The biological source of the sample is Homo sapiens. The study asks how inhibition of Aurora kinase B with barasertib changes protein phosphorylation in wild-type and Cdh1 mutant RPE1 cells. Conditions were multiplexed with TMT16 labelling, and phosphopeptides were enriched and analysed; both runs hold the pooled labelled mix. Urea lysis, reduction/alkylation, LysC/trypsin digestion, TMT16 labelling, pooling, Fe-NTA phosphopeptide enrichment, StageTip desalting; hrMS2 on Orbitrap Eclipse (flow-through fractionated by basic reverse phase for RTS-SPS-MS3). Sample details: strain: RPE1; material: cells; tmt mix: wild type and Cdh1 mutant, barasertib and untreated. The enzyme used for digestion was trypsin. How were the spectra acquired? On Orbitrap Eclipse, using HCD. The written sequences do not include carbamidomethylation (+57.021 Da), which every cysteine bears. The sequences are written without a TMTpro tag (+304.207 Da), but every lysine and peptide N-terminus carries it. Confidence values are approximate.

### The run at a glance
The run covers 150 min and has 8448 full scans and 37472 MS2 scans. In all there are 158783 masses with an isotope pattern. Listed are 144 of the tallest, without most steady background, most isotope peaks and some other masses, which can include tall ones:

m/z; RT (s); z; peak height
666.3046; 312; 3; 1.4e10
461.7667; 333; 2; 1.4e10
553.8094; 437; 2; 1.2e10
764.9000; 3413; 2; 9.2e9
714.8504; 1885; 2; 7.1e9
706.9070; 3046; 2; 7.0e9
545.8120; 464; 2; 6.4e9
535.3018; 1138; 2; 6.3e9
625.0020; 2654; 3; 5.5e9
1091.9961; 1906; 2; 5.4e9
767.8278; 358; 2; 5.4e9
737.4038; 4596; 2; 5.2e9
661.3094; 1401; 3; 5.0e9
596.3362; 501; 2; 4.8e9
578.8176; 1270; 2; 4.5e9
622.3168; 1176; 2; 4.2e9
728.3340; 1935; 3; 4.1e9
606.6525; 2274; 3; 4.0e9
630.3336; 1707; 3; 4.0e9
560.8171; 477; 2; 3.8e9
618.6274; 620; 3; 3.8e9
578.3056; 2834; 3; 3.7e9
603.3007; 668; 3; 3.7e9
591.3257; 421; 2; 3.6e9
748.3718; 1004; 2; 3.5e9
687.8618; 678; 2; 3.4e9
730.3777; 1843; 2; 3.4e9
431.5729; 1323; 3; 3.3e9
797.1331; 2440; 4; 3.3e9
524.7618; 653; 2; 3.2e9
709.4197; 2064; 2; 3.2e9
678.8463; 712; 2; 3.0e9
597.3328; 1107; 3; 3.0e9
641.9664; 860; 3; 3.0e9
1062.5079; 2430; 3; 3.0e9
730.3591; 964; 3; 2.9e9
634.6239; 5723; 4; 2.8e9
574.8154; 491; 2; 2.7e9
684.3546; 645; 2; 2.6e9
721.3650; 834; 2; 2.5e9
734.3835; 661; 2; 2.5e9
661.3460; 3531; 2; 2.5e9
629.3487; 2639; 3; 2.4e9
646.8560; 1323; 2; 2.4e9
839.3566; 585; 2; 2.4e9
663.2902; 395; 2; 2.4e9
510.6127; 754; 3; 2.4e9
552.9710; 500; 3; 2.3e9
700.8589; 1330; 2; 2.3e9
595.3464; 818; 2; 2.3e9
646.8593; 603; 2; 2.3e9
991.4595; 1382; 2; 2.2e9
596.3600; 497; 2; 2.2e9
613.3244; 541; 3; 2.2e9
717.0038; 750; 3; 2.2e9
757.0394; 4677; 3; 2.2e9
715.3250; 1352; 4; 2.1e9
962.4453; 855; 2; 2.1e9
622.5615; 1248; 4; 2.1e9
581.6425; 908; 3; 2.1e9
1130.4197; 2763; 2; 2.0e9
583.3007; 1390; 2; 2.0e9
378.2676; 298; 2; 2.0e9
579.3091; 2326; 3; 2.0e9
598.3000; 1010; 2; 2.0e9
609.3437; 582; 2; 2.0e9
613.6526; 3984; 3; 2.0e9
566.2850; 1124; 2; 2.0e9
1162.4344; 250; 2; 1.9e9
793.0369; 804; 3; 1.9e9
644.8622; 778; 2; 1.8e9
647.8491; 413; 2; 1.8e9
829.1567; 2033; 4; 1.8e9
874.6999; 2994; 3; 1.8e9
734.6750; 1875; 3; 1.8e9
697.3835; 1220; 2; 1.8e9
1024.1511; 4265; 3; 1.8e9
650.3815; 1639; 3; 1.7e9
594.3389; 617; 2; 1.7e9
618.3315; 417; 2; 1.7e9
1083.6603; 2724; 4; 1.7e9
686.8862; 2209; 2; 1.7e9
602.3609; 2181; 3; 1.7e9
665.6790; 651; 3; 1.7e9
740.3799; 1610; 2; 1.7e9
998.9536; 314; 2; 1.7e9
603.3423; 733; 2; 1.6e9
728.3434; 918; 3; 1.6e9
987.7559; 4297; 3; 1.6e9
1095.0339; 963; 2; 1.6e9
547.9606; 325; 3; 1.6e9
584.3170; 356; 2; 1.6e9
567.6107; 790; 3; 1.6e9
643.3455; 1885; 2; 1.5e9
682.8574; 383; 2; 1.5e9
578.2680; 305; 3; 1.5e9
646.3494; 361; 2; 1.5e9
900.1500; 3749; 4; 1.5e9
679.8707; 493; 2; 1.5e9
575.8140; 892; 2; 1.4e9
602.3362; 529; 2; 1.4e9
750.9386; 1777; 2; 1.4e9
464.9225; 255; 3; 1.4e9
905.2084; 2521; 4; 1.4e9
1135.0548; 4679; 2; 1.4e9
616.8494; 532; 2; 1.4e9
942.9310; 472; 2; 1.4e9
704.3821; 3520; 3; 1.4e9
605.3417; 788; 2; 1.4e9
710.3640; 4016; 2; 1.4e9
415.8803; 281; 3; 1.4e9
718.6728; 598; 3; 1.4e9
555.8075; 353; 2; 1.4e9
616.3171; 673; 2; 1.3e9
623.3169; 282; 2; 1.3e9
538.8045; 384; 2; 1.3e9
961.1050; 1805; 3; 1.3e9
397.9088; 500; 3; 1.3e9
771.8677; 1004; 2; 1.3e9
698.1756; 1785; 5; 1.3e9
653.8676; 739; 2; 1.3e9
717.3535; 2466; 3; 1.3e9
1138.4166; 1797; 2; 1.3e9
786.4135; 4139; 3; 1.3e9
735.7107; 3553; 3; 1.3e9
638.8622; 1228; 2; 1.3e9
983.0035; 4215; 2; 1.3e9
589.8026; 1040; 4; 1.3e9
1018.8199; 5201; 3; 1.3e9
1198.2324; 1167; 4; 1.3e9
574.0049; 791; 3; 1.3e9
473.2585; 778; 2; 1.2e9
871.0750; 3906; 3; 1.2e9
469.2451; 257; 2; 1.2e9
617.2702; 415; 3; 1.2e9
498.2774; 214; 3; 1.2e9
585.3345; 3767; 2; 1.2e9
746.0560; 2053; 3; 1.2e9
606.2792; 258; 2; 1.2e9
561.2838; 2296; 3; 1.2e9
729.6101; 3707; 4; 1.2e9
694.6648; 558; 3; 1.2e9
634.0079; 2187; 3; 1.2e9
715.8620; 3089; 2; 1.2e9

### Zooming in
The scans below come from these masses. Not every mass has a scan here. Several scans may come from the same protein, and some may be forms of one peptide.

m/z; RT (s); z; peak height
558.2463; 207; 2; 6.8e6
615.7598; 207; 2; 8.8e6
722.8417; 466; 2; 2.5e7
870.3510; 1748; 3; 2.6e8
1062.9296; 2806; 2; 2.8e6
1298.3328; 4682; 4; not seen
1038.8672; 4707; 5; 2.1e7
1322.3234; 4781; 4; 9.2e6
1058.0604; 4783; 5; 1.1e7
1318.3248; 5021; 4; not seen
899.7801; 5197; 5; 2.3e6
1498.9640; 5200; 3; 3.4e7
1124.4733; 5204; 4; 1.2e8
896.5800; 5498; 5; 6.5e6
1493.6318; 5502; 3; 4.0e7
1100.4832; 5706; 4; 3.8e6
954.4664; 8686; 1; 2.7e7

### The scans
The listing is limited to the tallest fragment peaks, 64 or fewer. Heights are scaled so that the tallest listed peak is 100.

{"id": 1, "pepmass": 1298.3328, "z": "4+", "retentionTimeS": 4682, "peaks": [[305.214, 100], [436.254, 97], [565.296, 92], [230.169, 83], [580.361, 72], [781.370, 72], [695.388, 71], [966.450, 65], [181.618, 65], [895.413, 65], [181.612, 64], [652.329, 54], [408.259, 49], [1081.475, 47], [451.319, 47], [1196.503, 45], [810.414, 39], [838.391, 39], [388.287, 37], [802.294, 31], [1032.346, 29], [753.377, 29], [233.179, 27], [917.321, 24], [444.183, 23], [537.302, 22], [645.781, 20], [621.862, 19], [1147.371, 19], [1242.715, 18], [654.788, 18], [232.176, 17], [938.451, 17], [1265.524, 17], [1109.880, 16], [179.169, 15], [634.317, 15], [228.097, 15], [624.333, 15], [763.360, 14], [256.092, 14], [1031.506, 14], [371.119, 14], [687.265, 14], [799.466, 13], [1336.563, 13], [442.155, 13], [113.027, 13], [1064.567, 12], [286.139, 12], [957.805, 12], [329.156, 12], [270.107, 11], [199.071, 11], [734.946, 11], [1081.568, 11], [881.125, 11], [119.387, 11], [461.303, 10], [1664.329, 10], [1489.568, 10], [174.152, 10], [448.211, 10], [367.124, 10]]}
Candidate: MESEGGADDS(ph)AEEGDLLDDDDNEDRGDDQLELIKDDEK [90%]
Source protein: Heterogeneous nuclear ribonucleoproteins C1/C2 (HNRNPC, P07910)
Identified fragments:
451.319,y1
580.361,y2
695.388,y3
810.414,y4
1242.715,y5
621.862,y5++
734.946,y7++
799.466,y8++
436.254,b1
565.296,b2
652.329,b3
781.370,b4
838.391,b5
895.413,b6
966.450,b7
1081.475,b8
1196.503,b9
634.317,b3-H2O
763.360,b4-H2O
1265.524,b10-H3PO4
1336.563,b11-H3PO4
408.259,a1
537.302,a2
624.333,a3
753.377,a4
938.451,a7
286.139,internal-GDL
329.156,internal-DRG
444.183,internal-DRGD
305.214,whole tag

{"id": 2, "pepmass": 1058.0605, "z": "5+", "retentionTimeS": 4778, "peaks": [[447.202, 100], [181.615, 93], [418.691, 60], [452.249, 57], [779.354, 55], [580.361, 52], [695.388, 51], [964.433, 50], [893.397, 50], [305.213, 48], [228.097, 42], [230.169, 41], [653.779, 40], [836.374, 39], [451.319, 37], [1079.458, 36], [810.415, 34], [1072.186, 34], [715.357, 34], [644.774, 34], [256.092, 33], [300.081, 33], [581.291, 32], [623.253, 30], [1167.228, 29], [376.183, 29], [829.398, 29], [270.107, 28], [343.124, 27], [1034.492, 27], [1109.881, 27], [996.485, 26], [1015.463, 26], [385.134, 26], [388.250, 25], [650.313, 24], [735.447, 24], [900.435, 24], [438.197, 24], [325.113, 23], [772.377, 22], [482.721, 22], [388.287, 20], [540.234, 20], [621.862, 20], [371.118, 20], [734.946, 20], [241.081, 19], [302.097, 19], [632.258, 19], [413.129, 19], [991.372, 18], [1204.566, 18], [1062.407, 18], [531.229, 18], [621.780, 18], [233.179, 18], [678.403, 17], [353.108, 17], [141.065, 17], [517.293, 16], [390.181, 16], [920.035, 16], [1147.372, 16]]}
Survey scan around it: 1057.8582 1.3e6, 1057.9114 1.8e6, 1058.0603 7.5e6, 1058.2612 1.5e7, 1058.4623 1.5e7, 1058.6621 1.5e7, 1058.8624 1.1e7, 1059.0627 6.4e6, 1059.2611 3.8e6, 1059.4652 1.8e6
Against scan 1, this peptide measures about 95.96 Da heavier. The peaks in common include scan 1's y1, y2, y3, y4, y5++ and y7++. Moved by the same mass: that scan's b6 to 991.372, b7 to 1062.407.
Candidate: M(ox)ES(ph)EGGADDS(ph)AEEGDLLDDDDNEDRGDDQLELIKDDEK [90%]
Source protein: Heterogeneous nuclear ribonucleoproteins C1/C2 (HNRNPC, P07910)
Identified fragments:
451.319,y1
580.361,y2
695.388,y3
810.415,y4
621.862,y5++
678.403,y6++
734.946,y7++
920.035,y10++
452.249,b1
581.291,b2
991.372,b6
1062.407,b7
517.293,b2-CH4SO
650.313,b3-H3PO4
779.354,b4-H3PO4
836.374,b5-H3PO4
893.397,b6-H3PO4
964.433,b7-H3PO4
1079.458,b8-H3PO4
302.097,internal-ADD
305.213,whole tag
735.447,y7++ 13C

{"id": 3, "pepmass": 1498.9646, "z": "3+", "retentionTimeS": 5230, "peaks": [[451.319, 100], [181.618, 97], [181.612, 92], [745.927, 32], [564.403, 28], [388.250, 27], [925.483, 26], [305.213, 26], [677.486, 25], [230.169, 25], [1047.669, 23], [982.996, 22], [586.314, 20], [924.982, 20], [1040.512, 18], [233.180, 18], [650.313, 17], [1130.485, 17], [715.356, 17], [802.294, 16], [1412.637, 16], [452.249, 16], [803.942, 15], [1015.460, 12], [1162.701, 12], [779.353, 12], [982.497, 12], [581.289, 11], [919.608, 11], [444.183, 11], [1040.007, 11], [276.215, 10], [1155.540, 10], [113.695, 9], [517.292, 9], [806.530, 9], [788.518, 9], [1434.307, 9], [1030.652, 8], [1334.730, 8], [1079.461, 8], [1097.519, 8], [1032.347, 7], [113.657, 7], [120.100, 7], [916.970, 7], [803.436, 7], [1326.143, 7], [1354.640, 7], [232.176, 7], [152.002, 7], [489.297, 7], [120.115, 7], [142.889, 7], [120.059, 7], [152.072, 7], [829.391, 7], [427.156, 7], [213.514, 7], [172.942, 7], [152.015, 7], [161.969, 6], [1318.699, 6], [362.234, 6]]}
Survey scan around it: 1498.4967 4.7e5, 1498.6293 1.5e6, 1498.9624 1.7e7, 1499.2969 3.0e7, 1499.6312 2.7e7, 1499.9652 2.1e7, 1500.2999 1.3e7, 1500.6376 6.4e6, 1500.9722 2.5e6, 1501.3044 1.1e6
Compared with scan 2, the neutral mass is about 791.39 Da lighter. The peaks in common include that scan's b1, b2 and y1.
Candidate: M(ox)ES(ph)EGGADDS(ph)AEEGDLLDDDDNEDRGDDQLELIK [99%]
Source protein: Heterogeneous nuclear ribonucleoproteins C1/C2 (HNRNPC, P07910)
Identified fragments:
451.319,y1
564.403,y2
677.486,y3
806.530,y4
919.608,y5
1047.669,y6
1162.701,y7
1334.730,y9
745.927,y10++
803.436,y11++
924.982,y13++
982.497,y14++
1040.007,y15++
1097.519,y16++
452.249,b1
581.289,b2
788.518,y4-H2O
1030.652,y6-NH3
517.292,b2-CH4SO
650.313,b3-H3PO4
779.353,b4-H3PO4
1079.461,b8-H3PO4
444.183,internal-DRGD
305.213,whole tag
925.483,y13++ 13C
982.996,y14++ 13C
1040.512,y15++ 13C

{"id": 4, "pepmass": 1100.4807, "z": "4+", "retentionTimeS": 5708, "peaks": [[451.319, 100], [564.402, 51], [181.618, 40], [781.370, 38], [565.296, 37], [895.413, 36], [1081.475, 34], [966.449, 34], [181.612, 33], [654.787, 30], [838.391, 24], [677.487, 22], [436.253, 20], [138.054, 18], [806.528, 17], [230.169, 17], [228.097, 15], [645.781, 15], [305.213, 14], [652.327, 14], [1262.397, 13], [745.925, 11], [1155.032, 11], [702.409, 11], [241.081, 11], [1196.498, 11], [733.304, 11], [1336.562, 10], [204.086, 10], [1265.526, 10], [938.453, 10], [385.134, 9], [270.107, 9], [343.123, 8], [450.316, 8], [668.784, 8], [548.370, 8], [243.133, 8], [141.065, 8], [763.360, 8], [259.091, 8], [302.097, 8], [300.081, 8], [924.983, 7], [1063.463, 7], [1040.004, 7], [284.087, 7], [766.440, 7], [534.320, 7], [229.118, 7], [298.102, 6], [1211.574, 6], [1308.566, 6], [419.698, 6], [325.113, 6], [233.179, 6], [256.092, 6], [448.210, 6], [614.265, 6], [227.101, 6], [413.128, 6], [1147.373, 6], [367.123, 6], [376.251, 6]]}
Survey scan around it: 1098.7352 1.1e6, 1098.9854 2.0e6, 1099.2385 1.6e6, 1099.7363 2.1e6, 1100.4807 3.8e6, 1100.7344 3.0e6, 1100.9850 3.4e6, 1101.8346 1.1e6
Against scan 3, the neutral mass is about 95.98 Da lighter. Recurring here: that scan's y1, y2, y3, y4, y10++, y13++ and y15++.
Candidate: MESEGGADDS(ph)AEEGDLLDDDDNEDRGDDQLELIK [99%]
Source protein: Heterogeneous nuclear ribonucleoproteins C1/C2 (HNRNPC, P07910)
Identified fragments:
451.319,y1
564.402,y2
677.487,y3
806.528,y4
745.925,y10++
924.983,y13++
1040.004,y15++
1155.032,y17++
1211.574,y18++
436.253,b1
565.296,b2
652.327,b3
781.370,b4
838.391,b5
895.413,b6
966.449,b7
1081.475,b8
1196.498,b9
763.360,b4-H2O
1063.463,b8-H2O
1265.526,b10-H3PO4
1336.562,b11-H3PO4
938.453,a7
229.118,internal-DL
241.081,internal-EE-H2O
243.133,internal-LE
259.091,internal-EE
302.097,internal-ADD
305.213,whole tag

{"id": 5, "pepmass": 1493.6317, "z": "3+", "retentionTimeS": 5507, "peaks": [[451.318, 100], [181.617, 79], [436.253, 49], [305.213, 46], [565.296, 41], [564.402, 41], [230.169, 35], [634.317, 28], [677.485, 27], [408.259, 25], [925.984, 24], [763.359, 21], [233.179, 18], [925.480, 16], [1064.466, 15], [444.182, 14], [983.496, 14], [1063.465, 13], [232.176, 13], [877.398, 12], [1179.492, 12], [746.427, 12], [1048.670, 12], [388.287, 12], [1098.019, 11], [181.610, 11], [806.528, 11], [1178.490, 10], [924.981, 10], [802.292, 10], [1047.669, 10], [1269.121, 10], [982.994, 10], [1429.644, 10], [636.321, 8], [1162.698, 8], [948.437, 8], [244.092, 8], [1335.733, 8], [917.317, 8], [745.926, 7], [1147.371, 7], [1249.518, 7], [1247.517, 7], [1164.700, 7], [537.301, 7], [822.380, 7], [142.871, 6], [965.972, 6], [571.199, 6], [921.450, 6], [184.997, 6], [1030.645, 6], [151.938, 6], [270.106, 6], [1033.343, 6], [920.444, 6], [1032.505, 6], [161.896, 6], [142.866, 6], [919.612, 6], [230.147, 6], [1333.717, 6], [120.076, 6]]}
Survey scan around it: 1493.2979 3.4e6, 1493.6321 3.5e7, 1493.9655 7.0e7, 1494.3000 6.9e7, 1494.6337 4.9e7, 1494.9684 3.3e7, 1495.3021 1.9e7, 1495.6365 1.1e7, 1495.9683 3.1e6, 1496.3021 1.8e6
Relative to scan 4, this peptide measures about 79.98 Da heavier. The peaks in common include scan 4's b1, b2, y1, y2, y3, y4, y10++ and y13++.
Candidate: MES(ph)EGGADDS(ph)AEEGDLLDDDDNEDRGDDQLELIK [99%]
Source protein: Heterogeneous nuclear ribonucleoproteins C1/C2 (HNRNPC, P07910)
Identified fragments:
451.318,y1
564.402,y2
677.485,y3
806.528,y4
919.612,y5
1047.669,y6
1162.698,y7
745.926,y10++
924.981,y13++
436.253,b1
565.296,b2
1030.645,y6-NH3
634.317,b3-H3PO4
763.359,b4-H3PO4
877.398,b6-H3PO4
948.437,b7-H3PO4
1063.465,b8-H3PO4
1178.490,b9-H3PO4
408.259,a1
537.301,a2
244.092,internal-NE
444.182,internal-DRGD
305.213,whole tag
746.427,y10++ 13C
925.480,y13++ 13C
925.984,y13++ 13C2
1048.670,y6 13C
1064.466,b8-H3PO4 13C
1179.492,b9-H3PO4 13C

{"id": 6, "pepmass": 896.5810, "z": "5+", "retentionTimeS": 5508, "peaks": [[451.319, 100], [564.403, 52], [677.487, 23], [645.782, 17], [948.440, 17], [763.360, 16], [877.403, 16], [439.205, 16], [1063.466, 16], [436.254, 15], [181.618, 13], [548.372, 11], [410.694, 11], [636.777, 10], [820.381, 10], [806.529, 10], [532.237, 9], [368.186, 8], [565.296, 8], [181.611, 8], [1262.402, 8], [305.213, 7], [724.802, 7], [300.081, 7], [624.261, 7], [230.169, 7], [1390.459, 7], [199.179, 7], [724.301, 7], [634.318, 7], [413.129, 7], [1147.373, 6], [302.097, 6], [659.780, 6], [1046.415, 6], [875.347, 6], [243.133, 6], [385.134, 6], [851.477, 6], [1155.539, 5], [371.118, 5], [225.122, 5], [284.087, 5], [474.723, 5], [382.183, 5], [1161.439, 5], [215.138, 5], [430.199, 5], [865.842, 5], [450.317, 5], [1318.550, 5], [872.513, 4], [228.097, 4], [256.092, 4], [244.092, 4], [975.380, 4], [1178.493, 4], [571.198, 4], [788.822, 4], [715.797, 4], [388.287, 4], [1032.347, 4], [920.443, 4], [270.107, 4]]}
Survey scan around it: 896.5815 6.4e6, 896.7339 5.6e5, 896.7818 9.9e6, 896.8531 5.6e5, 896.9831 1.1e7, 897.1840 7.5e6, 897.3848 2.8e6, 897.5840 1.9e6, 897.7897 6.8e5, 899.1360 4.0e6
The same neutral mass as scan 5, in a different charge state and at about the same time. The peaks in common include that scan's b1, b2, y1, y2, y3 and y4.
Candidate: MES(ph)EGGADDS(ph)AEEGDLLDDDDNEDRGDDQLELIK [90%]
Source protein: Heterogeneous nuclear ribonucleoproteins C1/C2 (HNRNPC, P07910)
Identified fragments:
451.319,y1
564.403,y2
677.487,y3
806.529,y4
436.254,b1
565.296,b2
975.380,b6
1046.415,b7
1161.439,b8
634.318,b3-H3PO4
763.360,b4-H3PO4
820.381,b5-H3PO4
877.403,b6-H3PO4
948.440,b7-H3PO4
1063.466,b8-H3PO4
1178.493,b9-H3PO4
215.138,internal-LE-CO
225.122,internal-LE-H2O
243.133,internal-LE
244.092,internal-NE
302.097,internal-ADD
305.213,whole tag

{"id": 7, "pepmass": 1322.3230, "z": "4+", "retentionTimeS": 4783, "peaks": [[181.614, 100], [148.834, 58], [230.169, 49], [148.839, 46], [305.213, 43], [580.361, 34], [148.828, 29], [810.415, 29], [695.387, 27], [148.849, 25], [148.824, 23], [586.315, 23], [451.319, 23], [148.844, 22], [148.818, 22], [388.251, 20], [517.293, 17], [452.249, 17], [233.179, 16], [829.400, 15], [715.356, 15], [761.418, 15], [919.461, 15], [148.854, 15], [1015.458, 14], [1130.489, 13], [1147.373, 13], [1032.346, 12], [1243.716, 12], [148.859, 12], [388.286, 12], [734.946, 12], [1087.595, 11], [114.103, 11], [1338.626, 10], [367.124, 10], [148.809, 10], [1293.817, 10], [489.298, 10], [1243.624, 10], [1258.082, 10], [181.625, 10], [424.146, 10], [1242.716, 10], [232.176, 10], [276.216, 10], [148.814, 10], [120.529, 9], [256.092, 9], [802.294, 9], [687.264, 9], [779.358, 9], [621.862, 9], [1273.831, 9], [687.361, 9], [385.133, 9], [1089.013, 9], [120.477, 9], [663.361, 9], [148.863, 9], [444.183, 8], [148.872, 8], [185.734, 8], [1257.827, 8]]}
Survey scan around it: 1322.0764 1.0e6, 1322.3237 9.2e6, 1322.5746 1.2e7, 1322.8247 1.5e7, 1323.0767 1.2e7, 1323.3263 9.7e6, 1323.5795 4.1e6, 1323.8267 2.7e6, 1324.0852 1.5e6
Same neutral mass as scan 2, in a different charge state and at about the same time. Shared peaks include scan 2's b1, y1, y2, y3, y4, y5++ and y7++.
Candidate: M(ox)ES(ph)EGGADDS(ph)AEEGDLLDDDDNEDRGDDQLELIKDDEK [60%]
Source protein: Heterogeneous nuclear ribonucleoproteins C1/C2 (HNRNPC, P07910), if the peptide is right
Identified fragments:
451.319,y1
580.361,y2
695.387,y3
810.415,y4
1242.716,y5
621.862,y5++
734.946,y7++
761.418,y14+++
452.249,b1
517.293,b2-CH4SO
779.358,b4-H3PO4
305.213,whole tag
1243.716,y5 13C

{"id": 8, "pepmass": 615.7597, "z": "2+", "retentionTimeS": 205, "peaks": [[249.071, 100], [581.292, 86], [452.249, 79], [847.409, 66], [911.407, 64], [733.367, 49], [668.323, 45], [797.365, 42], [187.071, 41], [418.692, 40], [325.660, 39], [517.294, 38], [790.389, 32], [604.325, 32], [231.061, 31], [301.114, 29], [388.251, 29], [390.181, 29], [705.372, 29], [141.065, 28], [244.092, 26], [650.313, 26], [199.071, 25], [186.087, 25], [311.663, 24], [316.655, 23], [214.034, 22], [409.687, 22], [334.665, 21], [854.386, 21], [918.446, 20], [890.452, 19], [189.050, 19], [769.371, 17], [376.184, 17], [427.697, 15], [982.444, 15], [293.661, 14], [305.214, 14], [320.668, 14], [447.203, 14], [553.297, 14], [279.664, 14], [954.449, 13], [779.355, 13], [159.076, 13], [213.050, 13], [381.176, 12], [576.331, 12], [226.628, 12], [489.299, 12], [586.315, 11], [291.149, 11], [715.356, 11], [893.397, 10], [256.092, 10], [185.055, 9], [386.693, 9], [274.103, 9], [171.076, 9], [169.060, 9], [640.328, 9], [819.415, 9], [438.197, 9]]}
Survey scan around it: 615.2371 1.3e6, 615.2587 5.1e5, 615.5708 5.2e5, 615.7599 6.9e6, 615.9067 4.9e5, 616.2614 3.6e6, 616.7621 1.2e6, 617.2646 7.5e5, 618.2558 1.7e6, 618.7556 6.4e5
Candidate: M(ox)ESEGGADD [99%]
Source protein: Heterogeneous nuclear ribonucleoproteins C1/C2 (HNRNPC, P07910) (or a close relative)
Identified fragments:
249.071,y2
452.249,b1
581.292,b2
668.323,b3
797.365,b4
854.386,b5
911.407,b6
982.444,b7
231.061,y2-H2O
517.294,b2-CH4SO
604.325,b3-CH4SO
650.313,b3-H2O
733.367,b4-CH4SO
779.355,b4-H2O
790.389,b5-CH4SO
847.409,b6-CH4SO
893.397,b6-H2O
918.446,b7-CH4SO
553.297,a2
640.328,a3
769.371,a4
954.449,a7
186.087,internal-GGA
244.092,internal-EGG
256.092,internal-SEG-H2O
274.103,internal-SEG
301.114,internal-GGAD
305.214,whole tag

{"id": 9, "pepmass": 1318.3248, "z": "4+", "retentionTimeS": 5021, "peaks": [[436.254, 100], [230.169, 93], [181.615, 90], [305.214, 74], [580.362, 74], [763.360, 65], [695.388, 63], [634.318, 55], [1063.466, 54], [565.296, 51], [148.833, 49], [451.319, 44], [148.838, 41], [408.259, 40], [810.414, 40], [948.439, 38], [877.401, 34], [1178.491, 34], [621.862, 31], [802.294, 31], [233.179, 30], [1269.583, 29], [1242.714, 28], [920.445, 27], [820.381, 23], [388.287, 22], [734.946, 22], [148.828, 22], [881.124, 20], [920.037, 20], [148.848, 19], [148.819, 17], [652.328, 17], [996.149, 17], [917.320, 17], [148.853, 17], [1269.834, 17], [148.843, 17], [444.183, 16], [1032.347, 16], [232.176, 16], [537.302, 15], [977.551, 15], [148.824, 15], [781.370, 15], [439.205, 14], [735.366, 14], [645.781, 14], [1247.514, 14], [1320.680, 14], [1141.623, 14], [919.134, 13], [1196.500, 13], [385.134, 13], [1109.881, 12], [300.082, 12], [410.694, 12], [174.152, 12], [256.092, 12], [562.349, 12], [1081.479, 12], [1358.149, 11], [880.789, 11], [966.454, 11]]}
Relative to scan 1, this peptide measures about 79.97 Da heavier. The peaks in common include that scan's b2, y1, y2, y3, y4, y5, y5++ and y7++.
Candidate: MES(ph)EGGADDS(ph)AEEGDLLDDDDNEDRGDDQLELIKDDEK [99%]
Source protein: Heterogeneous nuclear ribonucleoproteins C1/C2 (HNRNPC, P07910)
Identified fragments:
451.319,y1
580.362,y2
695.388,y3
810.414,y4
1242.714,y5
621.862,y5++
734.946,y7++
920.037,y10++
977.551,y11++
1141.623,y14++
1320.680,y17++
880.789,y17+++
919.134,y18+++
436.254,b1
565.296,b2
562.349,y2-H2O
634.318,b3-H3PO4
763.360,b4-H3PO4
820.381,b5-H3PO4
877.401,b6-H3PO4
948.439,b7-H3PO4
1063.466,b8-H3PO4
1178.491,b9-H3PO4
408.259,a1
537.302,a2
444.183,internal-DRGD
305.214,whole tag
881.124,y17+++ 13C

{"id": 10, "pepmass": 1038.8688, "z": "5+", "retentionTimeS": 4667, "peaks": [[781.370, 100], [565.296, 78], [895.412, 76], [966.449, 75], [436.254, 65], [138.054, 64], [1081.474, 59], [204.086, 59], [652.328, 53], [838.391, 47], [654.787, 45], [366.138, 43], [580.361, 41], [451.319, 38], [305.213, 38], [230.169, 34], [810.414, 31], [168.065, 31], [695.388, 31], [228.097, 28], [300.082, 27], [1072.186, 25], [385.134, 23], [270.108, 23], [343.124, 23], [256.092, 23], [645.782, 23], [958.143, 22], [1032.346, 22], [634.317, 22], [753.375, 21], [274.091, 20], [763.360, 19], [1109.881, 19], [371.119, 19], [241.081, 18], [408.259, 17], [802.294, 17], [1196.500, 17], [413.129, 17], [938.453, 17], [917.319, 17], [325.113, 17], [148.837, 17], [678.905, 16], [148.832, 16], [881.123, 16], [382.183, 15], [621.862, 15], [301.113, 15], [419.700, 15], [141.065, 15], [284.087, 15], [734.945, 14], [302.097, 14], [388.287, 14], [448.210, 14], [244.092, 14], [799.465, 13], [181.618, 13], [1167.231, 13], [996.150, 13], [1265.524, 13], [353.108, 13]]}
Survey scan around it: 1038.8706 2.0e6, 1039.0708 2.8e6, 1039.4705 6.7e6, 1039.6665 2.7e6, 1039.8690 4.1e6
The same neutral mass as scan 1, at another charge and at about the same time. Shared peaks include scan 1's b9, y1, y2, y3, y4, y5++, y7++ and y8++.
Candidate: MESEGGADDS(ph)AEEGDLLDDDDNEDRGDDQLELIKDDEK [90%]
Source protein: Heterogeneous nuclear ribonucleoproteins C1/C2 (HNRNPC, P07910)
Identified fragments:
451.319,y1
580.361,y2
695.388,y3
810.414,y4
621.862,y5++
734.945,y7++
799.465,y8++
436.254,b1
565.296,b2
652.328,b3
781.370,b4
838.391,b5
895.412,b6
966.449,b7
1081.474,b8
1196.500,b9
634.317,b3-H2O
763.360,b4-H2O
1265.524,b10-H3PO4
408.259,a1
753.375,a4
938.453,a7
244.092,internal-NE
301.113,internal-GGAD
302.097,internal-ADD
305.213,whole tag

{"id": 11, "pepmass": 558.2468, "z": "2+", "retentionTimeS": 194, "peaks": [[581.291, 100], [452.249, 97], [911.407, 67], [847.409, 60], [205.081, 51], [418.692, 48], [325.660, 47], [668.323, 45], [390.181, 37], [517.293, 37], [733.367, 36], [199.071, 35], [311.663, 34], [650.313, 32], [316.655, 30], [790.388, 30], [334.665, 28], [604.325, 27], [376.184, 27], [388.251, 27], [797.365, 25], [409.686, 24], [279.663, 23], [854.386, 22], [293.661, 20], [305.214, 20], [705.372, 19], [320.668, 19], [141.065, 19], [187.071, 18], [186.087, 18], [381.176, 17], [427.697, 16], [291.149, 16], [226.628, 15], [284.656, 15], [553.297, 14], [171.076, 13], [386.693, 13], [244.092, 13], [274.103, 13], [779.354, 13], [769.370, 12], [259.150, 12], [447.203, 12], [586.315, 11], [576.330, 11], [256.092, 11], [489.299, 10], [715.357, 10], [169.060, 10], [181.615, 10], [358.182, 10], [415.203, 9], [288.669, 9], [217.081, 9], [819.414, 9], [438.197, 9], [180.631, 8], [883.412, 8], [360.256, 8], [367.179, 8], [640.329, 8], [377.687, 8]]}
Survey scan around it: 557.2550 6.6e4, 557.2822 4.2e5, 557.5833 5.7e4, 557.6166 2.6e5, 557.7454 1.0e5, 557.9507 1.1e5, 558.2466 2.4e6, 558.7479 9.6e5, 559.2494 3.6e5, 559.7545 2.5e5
Compared with scan 8, this peptide measures about 115.03 Da lighter. The two peak together, so the shorter may have broken off the longer in the ion source. The peaks in common include scan 8's b1, b2, b3, b4, b5 and b6.
Candidate: M(ox)ESEGGAD [99%]
Source protein: Heterogeneous nuclear ribonucleoproteins C1/C2 (HNRNPC, P07910) (or a close relative)
Identified fragments:
205.081,y2
452.249,b1
581.291,b2
668.323,b3
797.365,b4
854.386,b5
911.407,b6
187.071,y2-H2O
244.092,y3-H2O
517.293,b2-CH4SO
604.325,b3-CH4SO
650.313,b3-H2O
733.367,b4-CH4SO
779.354,b4-H2O
790.388,b5-CH4SO
847.409,b6-CH4SO
553.297,a2
640.329,a3
769.370,a4
883.412,a6
186.087,internal-GGA
256.092,internal-SEG-H2O
274.103,internal-SEG
305.214,whole tag

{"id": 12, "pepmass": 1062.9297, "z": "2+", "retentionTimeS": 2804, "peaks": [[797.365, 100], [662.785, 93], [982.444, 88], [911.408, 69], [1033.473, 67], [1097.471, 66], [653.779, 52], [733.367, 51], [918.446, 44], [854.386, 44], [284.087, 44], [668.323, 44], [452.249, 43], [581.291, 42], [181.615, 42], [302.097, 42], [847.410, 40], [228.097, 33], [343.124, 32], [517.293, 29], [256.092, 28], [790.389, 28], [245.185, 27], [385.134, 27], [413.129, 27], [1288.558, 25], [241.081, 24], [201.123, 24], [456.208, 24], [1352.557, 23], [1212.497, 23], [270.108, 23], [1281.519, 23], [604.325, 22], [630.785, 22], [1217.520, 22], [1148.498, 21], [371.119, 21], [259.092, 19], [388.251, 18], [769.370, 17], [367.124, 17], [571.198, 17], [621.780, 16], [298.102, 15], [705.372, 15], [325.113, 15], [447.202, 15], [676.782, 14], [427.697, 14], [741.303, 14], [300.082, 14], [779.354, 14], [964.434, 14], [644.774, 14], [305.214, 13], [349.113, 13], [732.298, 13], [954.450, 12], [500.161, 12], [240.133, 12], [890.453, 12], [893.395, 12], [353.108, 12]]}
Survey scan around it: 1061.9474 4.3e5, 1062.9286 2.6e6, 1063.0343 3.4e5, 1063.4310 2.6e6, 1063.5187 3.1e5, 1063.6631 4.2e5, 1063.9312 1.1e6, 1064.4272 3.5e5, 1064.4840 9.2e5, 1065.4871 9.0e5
Compared with scan 8, the neutral mass is about 894.34 Da heavier. Shared peaks include scan 8's b1, b2, b3, b4, b5, b6 and b7.
Candidate: M(ox)ESEGGADDS(ph)AEEGDLL [99%]
Source protein: Heterogeneous nuclear ribonucleoproteins C1/C2 (HNRNPC, P07910)
Identified fragments:
245.185,y2
452.249,b1
581.291,b2
668.323,b3
797.365,b4
854.386,b5
911.408,b6
982.444,b7
1097.471,b8
1212.497,b9
517.293,b2-CH4SO
604.325,b3-CH4SO
733.367,b4-CH4SO
779.354,b4-H2O
790.389,b5-CH4SO
847.410,b6-CH4SO
893.395,b6-H2O
918.446,b7-CH4SO
964.434,b7-H2O
1033.473,b8-CH4SO
1148.498,b9-CH4SO
1281.519,b10-H3PO4
1352.557,b11-H3PO4
769.370,a4
954.450,a7
302.097,internal-ADD
305.214,whole tag

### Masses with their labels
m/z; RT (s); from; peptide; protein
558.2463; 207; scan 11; M(ox)ESEGGAD; HNRNPC (or a close relative)
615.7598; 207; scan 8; M(ox)ESEGGADD; HNRNPC (or a close relative)
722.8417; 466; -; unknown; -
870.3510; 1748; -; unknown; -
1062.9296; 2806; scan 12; M(ox)ESEGGADDS(ph)AEEGDLL; HNRNPC
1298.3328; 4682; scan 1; MESEGGADDS(ph)AEEGDLLDDDDNEDRGDDQLELIKDDEK; HNRNPC
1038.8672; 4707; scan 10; MESEGGADDS(ph)AEEGDLLDDDDNEDRGDDQLELIKDDEK; HNRNPC
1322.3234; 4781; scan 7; M(ox)ES(ph)EGGADDS(ph)AEEGDLLDDDDNEDRGDDQLELIKDDEK (uncertain); HNRNPC, if the peptide is right
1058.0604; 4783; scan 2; M(ox)ES(ph)EGGADDS(ph)AEEGDLLDDDDNEDRGDDQLELIKDDEK; HNRNPC
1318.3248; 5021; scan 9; MES(ph)EGGADDS(ph)AEEGDLLDDDDNEDRGDDQLELIKDDEK; HNRNPC
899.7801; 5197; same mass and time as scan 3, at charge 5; M(ox)ES(ph)EGGADDS(ph)AEEGDLLDDDDNEDRGDDQLELIK; HNRNPC
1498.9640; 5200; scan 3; M(ox)ES(ph)EGGADDS(ph)AEEGDLLDDDDNEDRGDDQLELIK; HNRNPC
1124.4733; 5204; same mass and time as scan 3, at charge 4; M(ox)ES(ph)EGGADDS(ph)AEEGDLLDDDDNEDRGDDQLELIK; HNRNPC
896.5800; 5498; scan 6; MES(ph)EGGADDS(ph)AEEGDLLDDDDNEDRGDDQLELIK; HNRNPC
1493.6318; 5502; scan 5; MES(ph)EGGADDS(ph)AEEGDLLDDDDNEDRGDDQLELIK; HNRNPC
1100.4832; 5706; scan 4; MESEGGADDS(ph)AEEGDLLDDDDNEDRGDDQLELIK; HNRNPC
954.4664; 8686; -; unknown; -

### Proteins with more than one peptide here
- Scans 1, 2, 3, 4, 5, 6, 8, 9, 10, 11 and 12: 5 peptides of Heterogeneous nuclear ribonucleoproteins C1/C2 (HNRNPC, P07910). These scans cover residues 251-288 of its 306 residues. 2 of the peptides could also come from a close relative. Scan 7 may belong here too.